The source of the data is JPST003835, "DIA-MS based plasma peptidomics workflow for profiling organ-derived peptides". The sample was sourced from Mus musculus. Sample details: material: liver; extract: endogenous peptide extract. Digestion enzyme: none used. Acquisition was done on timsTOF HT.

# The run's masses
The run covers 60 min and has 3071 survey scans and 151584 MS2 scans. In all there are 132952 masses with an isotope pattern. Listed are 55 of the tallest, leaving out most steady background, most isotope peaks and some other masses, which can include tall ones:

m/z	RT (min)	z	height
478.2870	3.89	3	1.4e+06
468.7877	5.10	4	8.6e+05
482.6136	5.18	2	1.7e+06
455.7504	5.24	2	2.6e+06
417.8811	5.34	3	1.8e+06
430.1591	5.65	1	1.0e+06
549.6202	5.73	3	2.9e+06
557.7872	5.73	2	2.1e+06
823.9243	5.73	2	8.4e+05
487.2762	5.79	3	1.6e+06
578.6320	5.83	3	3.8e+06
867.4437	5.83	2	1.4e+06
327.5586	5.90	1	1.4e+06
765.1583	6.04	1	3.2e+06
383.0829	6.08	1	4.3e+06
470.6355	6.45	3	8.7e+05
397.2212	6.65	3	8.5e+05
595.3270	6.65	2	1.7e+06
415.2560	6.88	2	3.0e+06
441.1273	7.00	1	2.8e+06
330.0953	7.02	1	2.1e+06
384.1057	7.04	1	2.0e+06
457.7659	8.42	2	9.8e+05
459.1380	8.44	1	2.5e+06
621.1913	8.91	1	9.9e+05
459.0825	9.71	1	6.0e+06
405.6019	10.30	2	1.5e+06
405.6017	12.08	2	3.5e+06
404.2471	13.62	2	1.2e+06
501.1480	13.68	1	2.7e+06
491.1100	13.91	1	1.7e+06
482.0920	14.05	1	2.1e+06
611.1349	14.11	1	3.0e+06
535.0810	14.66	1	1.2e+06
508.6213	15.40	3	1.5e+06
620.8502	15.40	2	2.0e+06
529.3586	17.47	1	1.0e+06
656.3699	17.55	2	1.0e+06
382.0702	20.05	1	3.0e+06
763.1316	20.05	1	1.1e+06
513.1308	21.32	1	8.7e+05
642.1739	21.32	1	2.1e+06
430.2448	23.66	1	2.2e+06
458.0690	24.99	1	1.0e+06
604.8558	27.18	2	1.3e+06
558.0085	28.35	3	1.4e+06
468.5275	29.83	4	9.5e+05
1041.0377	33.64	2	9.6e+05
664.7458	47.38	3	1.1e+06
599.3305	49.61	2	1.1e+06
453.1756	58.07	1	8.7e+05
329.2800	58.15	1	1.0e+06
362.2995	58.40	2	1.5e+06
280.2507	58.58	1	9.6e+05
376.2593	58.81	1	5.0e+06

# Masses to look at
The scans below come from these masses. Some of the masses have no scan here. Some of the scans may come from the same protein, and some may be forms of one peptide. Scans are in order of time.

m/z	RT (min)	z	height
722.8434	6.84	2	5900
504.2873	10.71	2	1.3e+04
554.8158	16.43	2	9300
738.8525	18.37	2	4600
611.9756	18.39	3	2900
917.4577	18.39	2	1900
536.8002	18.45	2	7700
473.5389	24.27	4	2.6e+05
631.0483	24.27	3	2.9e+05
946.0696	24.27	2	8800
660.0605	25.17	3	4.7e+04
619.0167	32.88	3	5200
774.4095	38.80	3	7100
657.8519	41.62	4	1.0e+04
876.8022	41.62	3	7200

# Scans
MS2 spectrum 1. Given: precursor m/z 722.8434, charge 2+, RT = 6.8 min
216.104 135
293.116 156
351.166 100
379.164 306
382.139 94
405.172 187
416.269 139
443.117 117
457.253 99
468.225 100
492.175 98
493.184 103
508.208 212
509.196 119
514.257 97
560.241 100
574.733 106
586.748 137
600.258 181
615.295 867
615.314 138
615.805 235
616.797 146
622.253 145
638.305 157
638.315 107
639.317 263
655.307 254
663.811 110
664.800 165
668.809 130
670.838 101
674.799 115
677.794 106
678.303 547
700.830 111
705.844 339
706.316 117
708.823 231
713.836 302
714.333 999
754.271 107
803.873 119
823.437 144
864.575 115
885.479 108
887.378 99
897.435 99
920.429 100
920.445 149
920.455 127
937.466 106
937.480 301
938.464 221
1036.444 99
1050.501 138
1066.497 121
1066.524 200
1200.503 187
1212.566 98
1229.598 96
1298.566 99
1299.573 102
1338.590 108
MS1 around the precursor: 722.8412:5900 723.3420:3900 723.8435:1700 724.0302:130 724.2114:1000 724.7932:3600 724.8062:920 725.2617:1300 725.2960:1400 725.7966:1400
Proposed sequence: TNYENGKNDYVK (confidence 0.99)
Explained peaks:
216.104 135 b2
293.116 156 unassigned
351.166 100 a3
379.164 306 b3
382.139 94 unassigned
405.172 187 unassigned
416.269 139 unassigned
443.117 117 unassigned
457.253 99 unassigned
468.225 100 unassigned
492.175 98 unassigned
493.184 103 unassigned
508.208 212 b4
509.196 119 unassigned
514.257 97 unassigned
560.241 100 unassigned
574.733 106 unassigned
586.748 137 unassigned
600.258 181 b10^2
615.295 867 y10^2
615.314 138 unassigned
615.805 235 unassigned
616.797 146 unassigned
622.253 145 b5
638.305 157 unassigned
638.315 107 y5
639.317 263 unassigned
655.307 254 unassigned
663.811 110 y11-NH3^2
664.800 165 unassigned
668.809 130 unassigned
670.838 101 unassigned
674.799 115 unassigned
677.794 106 unassigned
678.303 547 unassigned
700.830 111 unassigned
705.844 339 unassigned
706.316 117 unassigned
708.823 231 unassigned
713.836 302 p-H2O^2
714.333 999 p-NH3^2
754.271 107 unassigned
803.873 119 unassigned
823.437 144 y7
864.575 115 unassigned
885.479 108 unassigned
887.378 99 unassigned
897.435 99 unassigned
920.429 100 unassigned
920.445 149 y8-NH3
920.455 127 unassigned
937.466 106 unassigned
937.480 301 y8
938.464 221 unassigned
1036.444 99 b9
1050.501 138 unassigned
1066.497 121 unassigned
1066.524 200 y9
1200.503 187 unassigned
1212.566 98 y10-NH3
1229.598 96 y10
1298.566 99 b11
1299.573 102 b11+i
1338.590 108 unassigned

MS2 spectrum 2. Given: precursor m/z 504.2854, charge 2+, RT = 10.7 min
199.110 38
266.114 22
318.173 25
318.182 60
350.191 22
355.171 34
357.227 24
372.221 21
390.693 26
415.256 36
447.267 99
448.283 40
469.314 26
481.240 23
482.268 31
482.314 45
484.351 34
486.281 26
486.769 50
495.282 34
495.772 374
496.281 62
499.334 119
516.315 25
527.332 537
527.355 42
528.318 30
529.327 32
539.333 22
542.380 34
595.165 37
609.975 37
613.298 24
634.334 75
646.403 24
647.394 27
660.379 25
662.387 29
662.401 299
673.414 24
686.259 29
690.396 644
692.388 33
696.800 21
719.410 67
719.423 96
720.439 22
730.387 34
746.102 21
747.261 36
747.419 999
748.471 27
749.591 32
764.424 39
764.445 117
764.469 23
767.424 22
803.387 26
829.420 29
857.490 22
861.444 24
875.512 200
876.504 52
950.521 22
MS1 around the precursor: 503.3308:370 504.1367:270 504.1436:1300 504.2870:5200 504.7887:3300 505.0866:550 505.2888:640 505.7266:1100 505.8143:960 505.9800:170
Proposed sequence: RSLGLYGKN (confidence 0.99)
Explained peaks:
199.110 38 b4-NH3^2
266.114 22 unassigned
318.173 25 unassigned
318.182 60 y3
350.191 22 unassigned
355.171 34 unassigned
357.227 24 b3
372.221 21 unassigned
390.693 26 unassigned
415.256 36 unassigned
447.267 99 unassigned
448.283 40 unassigned
469.314 26 unassigned
481.240 23 y4
482.268 31 unassigned
482.314 45 unassigned
484.351 34 unassigned
486.281 26 unassigned
486.769 50 unassigned
495.282 34 p-H2O^2
495.772 374 p-NH3^2
496.281 62 unassigned
499.334 119 a5
516.315 25 unassigned
527.332 537 b5
527.355 42 unassigned
528.318 30 unassigned
529.327 32 unassigned
539.333 22 unassigned
542.380 34 unassigned
595.165 37 unassigned
609.975 37 unassigned
613.298 24 unassigned
634.334 75 unassigned
646.403 24 unassigned
647.394 27 unassigned
660.379 25 unassigned
662.387 29 unassigned
662.401 299 a6
673.414 24 unassigned
686.259 29 unassigned
690.396 644 b6
692.388 33 unassigned
696.800 21 unassigned
719.410 67 unassigned
719.423 96 a7
720.439 22 unassigned
730.387 34 b7-NH3
746.102 21 unassigned
747.261 36 unassigned
747.419 999 b7
748.471 27 unassigned
749.591 32 unassigned
764.424 39 y7
764.445 117 unassigned
764.469 23 unassigned
767.424 22 unassigned
803.387 26 unassigned
829.420 29 unassigned
857.490 22 b8-H2O
861.444 24 unassigned
875.512 200 b8
876.504 52 unassigned
950.521 22 unassigned

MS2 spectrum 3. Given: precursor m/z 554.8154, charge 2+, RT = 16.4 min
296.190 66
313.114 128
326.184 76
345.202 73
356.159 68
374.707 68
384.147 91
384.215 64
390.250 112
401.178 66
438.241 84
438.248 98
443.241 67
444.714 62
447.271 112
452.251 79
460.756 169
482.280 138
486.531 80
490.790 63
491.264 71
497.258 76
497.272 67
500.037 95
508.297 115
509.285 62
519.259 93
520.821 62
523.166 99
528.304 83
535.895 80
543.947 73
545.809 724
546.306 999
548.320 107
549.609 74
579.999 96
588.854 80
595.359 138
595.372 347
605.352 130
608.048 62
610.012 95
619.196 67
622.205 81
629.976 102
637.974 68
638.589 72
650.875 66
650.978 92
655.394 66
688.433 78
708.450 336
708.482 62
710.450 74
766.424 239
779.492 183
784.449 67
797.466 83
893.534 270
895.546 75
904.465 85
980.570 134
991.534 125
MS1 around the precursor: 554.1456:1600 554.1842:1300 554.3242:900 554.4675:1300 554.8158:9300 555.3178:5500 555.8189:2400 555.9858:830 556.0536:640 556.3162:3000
Proposed sequence: QSNAILRHLG (confidence 0.99)
Explained peaks:
296.190 66 unassigned
313.114 128 b3-NH3
326.184 76 y3
345.202 73 unassigned
356.159 68 unassigned
374.707 68 unassigned
384.147 91 b4-NH3
384.215 64 unassigned
390.250 112 y7^2
401.178 66 b4
438.241 84 unassigned
438.248 98 unassigned
443.241 67 unassigned
444.714 62 unassigned
447.271 112 y8^2
452.251 79 b8-NH3^2
460.756 169 b8^2
482.280 138 y4
486.531 80 unassigned
490.790 63 y9^2
491.264 71 unassigned
497.258 76 unassigned
497.272 67 unassigned
500.037 95 unassigned
508.297 115 b9-H2O^2
509.285 62 unassigned
519.259 93 unassigned
520.821 62 unassigned
523.166 99 unassigned
528.304 83 unassigned
535.895 80 unassigned
543.947 73 unassigned
545.809 724 p-H2O^2
546.306 999 p-NH3^2
548.320 107 unassigned
549.609 74 unassigned
579.999 96 unassigned
588.854 80 unassigned
595.359 138 unassigned
595.372 347 y5
605.352 130 unassigned
608.048 62 unassigned
610.012 95 unassigned
619.196 67 unassigned
622.205 81 unassigned
629.976 102 unassigned
637.974 68 unassigned
638.589 72 unassigned
650.875 66 unassigned
650.978 92 unassigned
655.394 66 unassigned
688.433 78 unassigned
708.450 336 y6
708.482 62 unassigned
710.450 74 unassigned
766.424 239 b7-NH3
779.492 183 y7
784.449 67 unassigned
797.466 83 unassigned
893.534 270 y8
895.546 75 unassigned
904.465 85 unassigned
980.570 134 y9
991.534 125 unassigned

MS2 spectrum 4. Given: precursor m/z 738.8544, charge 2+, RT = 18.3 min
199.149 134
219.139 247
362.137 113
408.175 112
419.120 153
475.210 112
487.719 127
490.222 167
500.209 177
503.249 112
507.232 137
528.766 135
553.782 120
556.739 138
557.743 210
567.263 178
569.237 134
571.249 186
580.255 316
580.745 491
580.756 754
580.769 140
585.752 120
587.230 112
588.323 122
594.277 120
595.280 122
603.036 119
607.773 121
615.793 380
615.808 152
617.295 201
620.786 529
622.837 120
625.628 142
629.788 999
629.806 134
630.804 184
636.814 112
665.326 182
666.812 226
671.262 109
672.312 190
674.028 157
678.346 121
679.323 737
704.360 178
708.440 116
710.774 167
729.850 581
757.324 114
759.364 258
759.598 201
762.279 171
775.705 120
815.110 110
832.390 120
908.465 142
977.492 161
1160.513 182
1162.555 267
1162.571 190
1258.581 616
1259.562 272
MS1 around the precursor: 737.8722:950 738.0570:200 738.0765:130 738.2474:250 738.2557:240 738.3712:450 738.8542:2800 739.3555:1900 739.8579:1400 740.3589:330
Proposed sequence: ADQGQSWKEEVVT (confidence 0.90)
Explained peaks:
199.149 134 unassigned
219.139 247 unassigned
362.137 113 unassigned
408.175 112 unassigned
419.120 153 unassigned
475.210 112 unassigned
487.719 127 unassigned
490.222 167 unassigned
500.209 177 b5
503.249 112 unassigned
507.232 137 unassigned
528.766 135 unassigned
553.782 120 unassigned
556.739 138 unassigned
557.743 210 unassigned
567.263 178 unassigned
569.237 134 unassigned
571.249 186 b10-H2O^2
580.255 316 b10^2
580.745 491 unassigned
580.756 754 unassigned
580.769 140 unassigned
585.752 120 unassigned
587.230 112 unassigned
588.323 122 unassigned
594.277 120 unassigned
595.280 122 unassigned
603.036 119 unassigned
607.773 121 unassigned
615.793 380 unassigned
615.808 152 unassigned
617.295 201 unassigned
620.786 529 b11-H2O^2
622.837 120 unassigned
625.628 142 unassigned
629.788 999 b11^2
629.806 134 unassigned
630.804 184 unassigned
636.814 112 y11-H2O^2
665.326 182 unassigned
666.812 226 unassigned
671.262 109 unassigned
672.312 190 unassigned
674.028 157 unassigned
678.346 121 unassigned
679.323 737 b12^2
704.360 178 unassigned
708.440 116 unassigned
710.774 167 unassigned
729.850 581 p-H2O^2
757.324 114 unassigned
759.364 258 unassigned
759.598 201 unassigned
762.279 171 unassigned
775.705 120 unassigned
815.110 110 unassigned
832.390 120 unassigned
908.465 142 unassigned
977.492 161 y8
1160.513 182 unassigned
1162.555 267 unassigned
1162.571 190 y10
1258.581 616 unassigned
1259.562 272 unassigned

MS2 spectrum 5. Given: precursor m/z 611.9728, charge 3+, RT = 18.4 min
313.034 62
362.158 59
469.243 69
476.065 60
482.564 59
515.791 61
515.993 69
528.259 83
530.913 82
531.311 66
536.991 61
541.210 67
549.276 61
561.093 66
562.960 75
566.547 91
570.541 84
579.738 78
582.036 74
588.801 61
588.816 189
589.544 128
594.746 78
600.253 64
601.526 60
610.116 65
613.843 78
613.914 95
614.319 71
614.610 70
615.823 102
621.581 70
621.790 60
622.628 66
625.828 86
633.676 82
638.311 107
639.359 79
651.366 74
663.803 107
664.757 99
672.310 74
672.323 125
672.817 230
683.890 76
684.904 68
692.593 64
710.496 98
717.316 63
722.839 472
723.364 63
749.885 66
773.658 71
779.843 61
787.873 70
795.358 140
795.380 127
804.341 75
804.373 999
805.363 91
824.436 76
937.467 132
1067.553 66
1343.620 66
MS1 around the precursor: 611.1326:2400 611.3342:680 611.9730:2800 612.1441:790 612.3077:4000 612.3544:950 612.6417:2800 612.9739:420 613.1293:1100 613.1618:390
Proposed sequence: LIYTNYENGKNDYVK (confidence 0.90)
Explained peaks:
313.034 62 unassigned
362.158 59 unassigned
469.243 69 y8^2
476.065 60 unassigned
482.564 59 unassigned
515.791 61 unassigned
515.993 69 unassigned
528.259 83 unassigned
530.913 82 unassigned
531.311 66 unassigned
536.991 61 unassigned
541.210 67 unassigned
549.276 61 unassigned
561.093 66 unassigned
562.960 75 unassigned
566.547 91 unassigned
570.541 84 unassigned
579.738 78 unassigned
582.036 74 unassigned
588.801 61 unassigned
588.816 189 unassigned
589.544 128 unassigned
594.746 78 unassigned
600.253 64 unassigned
601.526 60 unassigned
610.116 65 unassigned
613.843 78 unassigned
613.914 95 unassigned
614.319 71 unassigned
614.610 70 unassigned
615.823 102 unassigned
621.581 70 unassigned
621.790 60 unassigned
622.628 66 unassigned
625.828 86 unassigned
633.676 82 unassigned
638.311 107 y5
639.359 79 unassigned
651.366 74 unassigned
663.803 107 y11-NH3^2
664.757 99 unassigned
672.310 74 y11^2
672.323 125 unassigned
672.817 230 unassigned
683.890 76 unassigned
684.904 68 unassigned
692.593 64 unassigned
710.496 98 unassigned
717.316 63 unassigned
722.839 472 y12^2
723.364 63 unassigned
749.885 66 unassigned
773.658 71 unassigned
779.843 61 unassigned
787.873 70 unassigned
795.358 140 y13-H2O^2
795.380 127 unassigned
804.341 75 unassigned
804.373 999 y13^2
805.363 91 unassigned
824.436 76 unassigned
937.467 132 y8
1067.553 66 unassigned
1343.620 66 y11

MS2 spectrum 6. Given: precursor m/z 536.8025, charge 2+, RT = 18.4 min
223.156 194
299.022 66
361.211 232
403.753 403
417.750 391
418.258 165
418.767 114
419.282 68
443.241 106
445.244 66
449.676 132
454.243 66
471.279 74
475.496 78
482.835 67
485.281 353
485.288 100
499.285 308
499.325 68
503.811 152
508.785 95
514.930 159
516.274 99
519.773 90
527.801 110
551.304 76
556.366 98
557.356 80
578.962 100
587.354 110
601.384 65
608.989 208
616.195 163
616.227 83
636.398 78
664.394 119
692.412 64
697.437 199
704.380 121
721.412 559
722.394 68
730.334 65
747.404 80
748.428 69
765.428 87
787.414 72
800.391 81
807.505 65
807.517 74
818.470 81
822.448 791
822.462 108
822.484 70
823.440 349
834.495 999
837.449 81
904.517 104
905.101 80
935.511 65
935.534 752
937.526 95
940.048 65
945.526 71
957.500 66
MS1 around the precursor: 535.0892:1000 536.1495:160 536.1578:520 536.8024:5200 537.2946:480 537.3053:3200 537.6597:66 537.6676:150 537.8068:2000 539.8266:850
Proposed sequence: HLGRSLGLYG (confidence 0.99)
Explained peaks:
223.156 194 a2
299.022 66 unassigned
361.211 232 b7^2
403.753 403 unassigned
417.750 391 b8^2
418.258 165 unassigned
418.767 114 unassigned
419.282 68 unassigned
443.241 106 unassigned
445.244 66 unassigned
449.676 132 unassigned
454.243 66 unassigned
471.279 74 unassigned
475.496 78 unassigned
482.835 67 unassigned
485.281 353 unassigned
485.288 100 unassigned
499.285 308 b9^2
499.325 68 unassigned
503.811 152 unassigned
508.785 95 unassigned
514.930 159 unassigned
516.274 99 unassigned
519.773 90 unassigned
527.801 110 p-H2O^2
551.304 76 b5
556.366 98 unassigned
557.356 80 unassigned
578.962 100 unassigned
587.354 110 unassigned
601.384 65 unassigned
608.989 208 unassigned
616.195 163 unassigned
616.227 83 unassigned
636.398 78 a6
664.394 119 b6
692.412 64 unassigned
697.437 199 unassigned
704.380 121 b7-NH3
721.412 559 b7
722.394 68 unassigned
730.334 65 unassigned
747.404 80 unassigned
748.428 69 unassigned
765.428 87 y7
787.414 72 unassigned
800.391 81 unassigned
807.505 65 unassigned
807.517 74 unassigned
818.470 81 unassigned
822.448 791 y8
822.462 108 unassigned
822.484 70 unassigned
823.440 349 unassigned
834.495 999 b8
837.449 81 unassigned
904.517 104 unassigned
905.101 80 unassigned
935.511 65 unassigned
935.534 752 y9
937.526 95 unassigned
940.048 65 unassigned
945.526 71 unassigned
957.500 66 unassigned

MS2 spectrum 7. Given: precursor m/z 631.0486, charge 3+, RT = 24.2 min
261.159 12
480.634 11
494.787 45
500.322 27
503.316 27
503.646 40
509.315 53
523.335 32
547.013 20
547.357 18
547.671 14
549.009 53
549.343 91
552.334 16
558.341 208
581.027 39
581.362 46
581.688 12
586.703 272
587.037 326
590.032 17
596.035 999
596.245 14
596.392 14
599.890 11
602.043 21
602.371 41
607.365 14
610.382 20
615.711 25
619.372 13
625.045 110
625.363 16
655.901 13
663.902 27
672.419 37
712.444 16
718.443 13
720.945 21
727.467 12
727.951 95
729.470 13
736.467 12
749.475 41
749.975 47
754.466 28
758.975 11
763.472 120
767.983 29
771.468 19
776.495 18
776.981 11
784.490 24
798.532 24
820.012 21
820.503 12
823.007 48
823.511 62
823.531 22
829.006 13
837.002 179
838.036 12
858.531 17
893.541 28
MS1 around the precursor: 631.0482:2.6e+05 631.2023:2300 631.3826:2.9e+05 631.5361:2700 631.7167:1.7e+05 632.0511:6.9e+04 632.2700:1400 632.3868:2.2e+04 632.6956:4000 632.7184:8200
Proposed sequence: AYVARLSARPKIKAFLS (confidence 0.99)
Explained peaks:
261.159 12 unassigned
480.634 11 unassigned
494.787 45 b9^2
500.322 27 unassigned
503.316 27 unassigned
503.646 40 unassigned
509.315 53 unassigned
523.335 32 unassigned
547.013 20 unassigned
547.357 18 unassigned
547.671 14 unassigned
549.009 53 unassigned
549.343 91 unassigned
552.334 16 unassigned
558.341 208 unassigned
581.027 39 unassigned
581.362 46 unassigned
581.688 12 unassigned
586.703 272 unassigned
587.037 326 unassigned
590.032 17 unassigned
596.035 999 unassigned
596.245 14 unassigned
596.392 14 unassigned
599.890 11 unassigned
602.043 21 unassigned
602.371 41 unassigned
607.365 14 b11^2
610.382 20 unassigned
615.711 25 unassigned
619.372 13 unassigned
625.045 110 p-H2O^3
625.363 16 p-NH3^3
655.901 13 unassigned
663.902 27 b12^2
672.419 37 unassigned
712.444 16 unassigned
718.443 13 unassigned
720.945 21 unassigned
727.467 12 unassigned
727.951 95 b13^2
729.470 13 unassigned
736.467 12 unassigned
749.475 41 unassigned
749.975 47 unassigned
754.466 28 b14-H2O^2
758.975 11 unassigned
763.472 120 b14^2
767.983 29 unassigned
771.468 19 unassigned
776.495 18 unassigned
776.981 11 unassigned
784.490 24 unassigned
798.532 24 unassigned
820.012 21 y15-H2O^2
820.503 12 y15-NH3^2
823.007 48 unassigned
823.511 62 unassigned
823.531 22 unassigned
829.006 13 y15^2
837.002 179 b15^2
838.036 12 unassigned
858.531 17 unassigned
893.541 28 b16^2

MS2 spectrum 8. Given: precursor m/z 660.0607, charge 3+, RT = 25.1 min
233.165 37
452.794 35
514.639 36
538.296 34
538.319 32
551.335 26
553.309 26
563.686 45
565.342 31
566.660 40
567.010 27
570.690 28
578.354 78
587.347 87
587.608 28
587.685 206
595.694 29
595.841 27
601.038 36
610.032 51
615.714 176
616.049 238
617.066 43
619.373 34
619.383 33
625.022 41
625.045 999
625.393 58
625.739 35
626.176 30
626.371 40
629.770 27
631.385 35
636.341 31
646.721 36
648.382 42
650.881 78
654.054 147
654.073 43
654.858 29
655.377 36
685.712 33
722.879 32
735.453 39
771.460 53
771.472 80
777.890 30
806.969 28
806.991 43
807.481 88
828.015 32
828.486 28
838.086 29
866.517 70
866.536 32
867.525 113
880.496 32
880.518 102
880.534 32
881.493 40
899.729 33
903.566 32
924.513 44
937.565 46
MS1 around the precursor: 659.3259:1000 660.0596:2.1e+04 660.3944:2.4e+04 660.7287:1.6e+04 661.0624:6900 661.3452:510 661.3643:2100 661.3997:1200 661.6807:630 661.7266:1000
Against scan 7, this peptide measures about 87.04 Da heavier. Shifted by that mass, divided by the ion's charge: scan 7's b9^2 to 538.296 (b10^2 here), b11^2 to 650.881 (b12^2 here), b13^2 to 771.472 (b14^2 here), b14^2 to 806.991 (b15^2 here), b15^2 to 880.518 (b16^2 here).
Proposed sequence: SAYVARLSARPKIKAFLS (confidence 0.90)
Explained peaks:
233.165 37 unassigned
452.794 35 unassigned
514.639 36 unassigned
538.296 34 b10^2
538.319 32 unassigned
551.335 26 unassigned
553.309 26 unassigned
563.686 45 unassigned
565.342 31 y5
566.660 40 unassigned
567.010 27 unassigned
570.690 28 unassigned
578.354 78 unassigned
587.347 87 unassigned
587.608 28 unassigned
587.685 206 unassigned
595.694 29 unassigned
595.841 27 unassigned
601.038 36 unassigned
610.032 51 unassigned
615.714 176 unassigned
616.049 238 unassigned
617.066 43 unassigned
619.373 34 unassigned
619.383 33 unassigned
625.022 41 unassigned
625.045 999 unassigned
625.393 58 unassigned
625.739 35 unassigned
626.176 30 unassigned
626.371 40 unassigned
629.770 27 unassigned
631.385 35 unassigned
636.341 31 unassigned
646.721 36 unassigned
648.382 42 unassigned
650.881 78 b12^2
654.054 147 p-H2O^3
654.073 43 unassigned
654.858 29 unassigned
655.377 36 unassigned
685.712 33 unassigned
722.879 32 unassigned
735.453 39 y13-NH3^2
771.460 53 unassigned
771.472 80 b14^2
777.890 30 unassigned
806.969 28 unassigned
806.991 43 b15^2
807.481 88 unassigned
828.015 32 unassigned
828.486 28 unassigned
838.086 29 unassigned
866.517 70 unassigned
866.536 32 unassigned
867.525 113 unassigned
880.496 32 unassigned
880.518 102 b16^2
880.534 32 unassigned
881.493 40 unassigned
899.729 33 unassigned
903.566 32 y8
924.513 44 unassigned
937.565 46 y17-NH3^2

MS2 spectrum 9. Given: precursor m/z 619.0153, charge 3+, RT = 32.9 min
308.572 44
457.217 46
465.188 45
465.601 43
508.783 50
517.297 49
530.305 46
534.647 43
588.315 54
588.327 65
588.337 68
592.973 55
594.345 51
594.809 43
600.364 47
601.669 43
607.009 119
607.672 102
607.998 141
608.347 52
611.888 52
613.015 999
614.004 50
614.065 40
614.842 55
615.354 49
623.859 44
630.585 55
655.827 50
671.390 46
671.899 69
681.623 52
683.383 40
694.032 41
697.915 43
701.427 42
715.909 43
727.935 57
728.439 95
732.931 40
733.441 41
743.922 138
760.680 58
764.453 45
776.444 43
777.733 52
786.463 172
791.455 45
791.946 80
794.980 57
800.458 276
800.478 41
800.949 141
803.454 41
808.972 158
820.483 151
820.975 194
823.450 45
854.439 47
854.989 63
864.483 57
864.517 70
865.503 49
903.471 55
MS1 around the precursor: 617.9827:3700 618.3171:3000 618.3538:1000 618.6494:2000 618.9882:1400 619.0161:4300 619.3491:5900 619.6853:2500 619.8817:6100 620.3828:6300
Proposed sequence: QSNAILRHLGRSLGLYG (confidence 0.90)
Explained peaks:
308.572 44 unassigned
457.217 46 unassigned
465.188 45 unassigned
465.601 43 unassigned
508.783 50 b9-NH3^2
517.297 49 b9^2
530.305 46 unassigned
534.647 43 unassigned
588.315 54 unassigned
588.327 65 unassigned
588.337 68 unassigned
592.973 55 unassigned
594.345 51 unassigned
594.809 43 unassigned
600.364 47 unassigned
601.669 43 unassigned
607.009 119 unassigned
607.672 102 unassigned
607.998 141 unassigned
608.347 52 unassigned
611.888 52 unassigned
613.015 999 p-H2O^3
614.004 50 unassigned
614.065 40 unassigned
614.842 55 y11^2
615.354 49 b11-NH3^2
623.859 44 b11^2
630.585 55 unassigned
655.827 50 unassigned
671.390 46 y12^2
671.899 69 unassigned
681.623 52 unassigned
683.383 40 unassigned
694.032 41 unassigned
697.915 43 unassigned
701.427 42 unassigned
715.909 43 unassigned
727.935 57 y13^2
728.439 95 y13^2+i
732.931 40 unassigned
733.441 41 unassigned
743.922 138 b14-NH3^2
760.680 58 unassigned
764.453 45 unassigned
776.444 43 unassigned
777.733 52 unassigned
786.463 172 unassigned
791.455 45 unassigned
791.946 80 unassigned
794.980 57 unassigned
800.458 276 b15-NH3^2
800.478 41 unassigned
800.949 141 unassigned
803.454 41 unassigned
808.972 158 b15^2
820.483 151 y15^2
820.975 194 unassigned
823.450 45 unassigned
854.439 47 unassigned
854.989 63 y16-H2O^2
864.483 57 unassigned
864.517 70 unassigned
865.503 49 unassigned
903.471 55 b8-NH3

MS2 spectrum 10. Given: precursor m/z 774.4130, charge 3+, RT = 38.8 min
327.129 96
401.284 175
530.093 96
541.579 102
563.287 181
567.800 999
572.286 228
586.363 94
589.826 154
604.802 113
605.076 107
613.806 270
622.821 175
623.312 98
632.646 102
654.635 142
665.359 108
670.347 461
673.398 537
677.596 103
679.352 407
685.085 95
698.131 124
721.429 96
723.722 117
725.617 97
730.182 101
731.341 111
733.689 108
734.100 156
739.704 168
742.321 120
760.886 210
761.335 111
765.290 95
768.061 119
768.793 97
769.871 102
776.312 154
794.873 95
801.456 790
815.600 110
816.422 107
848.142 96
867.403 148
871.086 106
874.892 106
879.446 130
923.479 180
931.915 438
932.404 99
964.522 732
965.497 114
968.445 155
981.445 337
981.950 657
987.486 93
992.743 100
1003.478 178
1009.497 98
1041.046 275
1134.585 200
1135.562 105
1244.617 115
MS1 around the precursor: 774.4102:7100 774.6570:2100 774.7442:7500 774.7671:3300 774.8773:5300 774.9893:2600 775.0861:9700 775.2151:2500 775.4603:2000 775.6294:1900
Proposed sequence: QLPKFEDGDLTLYQSNAILR (confidence 0.90)
Explained peaks:
327.129 96 unassigned
401.284 175 y3
530.093 96 unassigned
541.579 102 unassigned
563.287 181 b10-H2O^2
567.800 999 unassigned
572.286 228 b10^2
586.363 94 y5
589.826 154 y10^2
604.802 113 unassigned
605.076 107 unassigned
613.806 270 b11-H2O^2
622.821 175 b11^2
623.312 98 unassigned
632.646 102 unassigned
654.635 142 unassigned
665.359 108 unassigned
670.347 461 b12-H2O^2
673.398 537 y6
677.596 103 unassigned
679.352 407 b12^2
685.085 95 unassigned
698.131 124 unassigned
721.429 96 unassigned
723.722 117 unassigned
725.617 97 unassigned
730.182 101 unassigned
731.341 111 unassigned
733.689 108 unassigned
734.100 156 unassigned
739.704 168 unassigned
742.321 120 unassigned
760.886 210 b13^2
761.335 111 unassigned
765.290 95 unassigned
768.061 119 unassigned
768.793 97 unassigned
769.871 102 unassigned
776.312 154 unassigned
794.873 95 unassigned
801.456 790 y7
815.600 110 unassigned
816.422 107 unassigned
848.142 96 unassigned
867.403 148 unassigned
871.086 106 unassigned
874.892 106 unassigned
879.446 130 unassigned
923.479 180 unassigned
931.915 438 unassigned
932.404 99 unassigned
964.522 732 y8
965.497 114 unassigned
968.445 155 unassigned
981.445 337 unassigned
981.950 657 unassigned
987.486 93 unassigned
992.743 100 unassigned
1003.478 178 unassigned
1009.497 98 unassigned
1041.046 275 unassigned
1134.585 200 unassigned
1135.562 105 unassigned
1244.617 115 b11

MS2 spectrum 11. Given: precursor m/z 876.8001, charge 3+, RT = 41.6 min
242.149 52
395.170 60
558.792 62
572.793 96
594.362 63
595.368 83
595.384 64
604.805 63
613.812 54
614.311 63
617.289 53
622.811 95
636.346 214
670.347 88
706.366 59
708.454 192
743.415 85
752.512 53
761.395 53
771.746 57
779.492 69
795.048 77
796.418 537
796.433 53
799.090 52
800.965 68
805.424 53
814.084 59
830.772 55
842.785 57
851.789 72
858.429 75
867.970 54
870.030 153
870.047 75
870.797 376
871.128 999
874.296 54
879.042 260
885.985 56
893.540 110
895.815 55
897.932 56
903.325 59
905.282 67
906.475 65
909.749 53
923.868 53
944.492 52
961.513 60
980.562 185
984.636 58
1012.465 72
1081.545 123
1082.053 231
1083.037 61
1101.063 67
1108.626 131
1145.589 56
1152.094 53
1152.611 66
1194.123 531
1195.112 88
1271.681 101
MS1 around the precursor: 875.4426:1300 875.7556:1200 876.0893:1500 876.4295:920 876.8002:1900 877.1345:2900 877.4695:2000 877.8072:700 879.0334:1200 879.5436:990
Against scan 10, the neutral mass is about 307.16 Da heavier. The peaks in common include that scan's b11^2. Shifted by that mass: scan 10's y3 to 708.454 (y6 here), y5 to 893.540 (y8 here), y6 to 980.562 (y9 here), y7 to 1108.626 (y10 here), y8 to 1271.681 (y11 here).
Proposed sequence: QLPKFEDGDLTLYQSNAILRHLG (confidence 0.99)
Explained peaks:
242.149 52 b2
395.170 60 unassigned
558.792 62 unassigned
572.793 96 unassigned
594.362 63 unassigned
595.368 83 y5
595.384 64 unassigned
604.805 63 unassigned
613.812 54 b11-H2O^2
614.311 63 b11-H2O^2+i
617.289 53 int PKFED
622.811 95 b11^2
636.346 214 y11^2
670.347 88 b12-H2O^2
706.366 59 unassigned
708.454 192 y6
743.415 85 b6
752.512 53 unassigned
761.395 53 unassigned
771.746 57 unassigned
779.492 69 y7
795.048 77 unassigned
796.418 537 y21^3
796.433 53 unassigned
799.090 52 unassigned
800.965 68 unassigned
805.424 53 unassigned
814.084 59 unassigned
830.772 55 unassigned
842.785 57 unassigned
851.789 72 unassigned
858.429 75 b7
867.970 54 unassigned
870.030 153 unassigned
870.047 75 unassigned
870.797 376 p-H2O^3
871.128 999 p-NH3^3
874.296 54 unassigned
879.042 260 unassigned
885.985 56 y16^2
893.540 110 y8
895.815 55 unassigned
897.932 56 unassigned
903.325 59 unassigned
905.282 67 unassigned
906.475 65 unassigned
909.749 53 unassigned
923.868 53 unassigned
944.492 52 unassigned
961.513 60 unassigned
980.562 185 y9
984.636 58 unassigned
1012.465 72 b9-H2O
1081.545 123 y19^2
1082.053 231 y19^2+i
1083.037 61 unassigned
1101.063 67 unassigned
1108.626 131 y10
1145.589 56 y20^2
1152.094 53 b20^2
1152.611 66 unassigned
1194.123 531 y21^2
1195.112 88 unassigned
1271.681 101 y11

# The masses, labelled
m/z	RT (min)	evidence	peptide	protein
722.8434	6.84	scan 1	TNYENGKNDYVK	Gstp1
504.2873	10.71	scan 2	RSLGLYGKN	Gstp1 (or a close relative)
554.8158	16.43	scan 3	QSNAILRHLG	Gstp1 (or a close relative)
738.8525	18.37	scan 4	ADQGQSWKEEVVT	Gstp1 (or a close relative)
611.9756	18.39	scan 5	LIYTNYENGKNDYVK	Gstp1
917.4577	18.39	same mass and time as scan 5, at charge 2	LIYTNYENGKNDYVK	Gstp1
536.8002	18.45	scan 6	HLGRSLGLYG	Gstp1 (or a close relative)
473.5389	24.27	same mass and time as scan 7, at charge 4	AYVARLSARPKIKAFLS	Gstp1 (or a close relative)
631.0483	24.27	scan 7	AYVARLSARPKIKAFLS	Gstp1 (or a close relative)
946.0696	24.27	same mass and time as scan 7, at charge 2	AYVARLSARPKIKAFLS	Gstp1 (or a close relative)
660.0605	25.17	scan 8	SAYVARLSARPKIKAFLS	Gstp1 (or a close relative)
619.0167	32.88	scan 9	QSNAILRHLGRSLGLYG	Gstp1 (or a close relative)
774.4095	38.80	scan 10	QLPKFEDGDLTLYQSNAILR	Gstp1 (or a close relative)
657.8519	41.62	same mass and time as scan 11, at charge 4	QLPKFEDGDLTLYQSNAILRHLG	Gstp1 (or a close relative)
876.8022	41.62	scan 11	QLPKFEDGDLTLYQSNAILRHLG	Gstp1 (or a close relative)

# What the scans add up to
- Scans 1, 2, 3, 4, 5, 6, 7, 8, 9, 10 and 11: 11 peptides of Glutathione S-transferase P 1 (Gstp1, P19157). These scans cover residues 23-35, 52-83, 107-121 and 178-195 of its 210 residues. 9 of the peptides could also come from a close relative.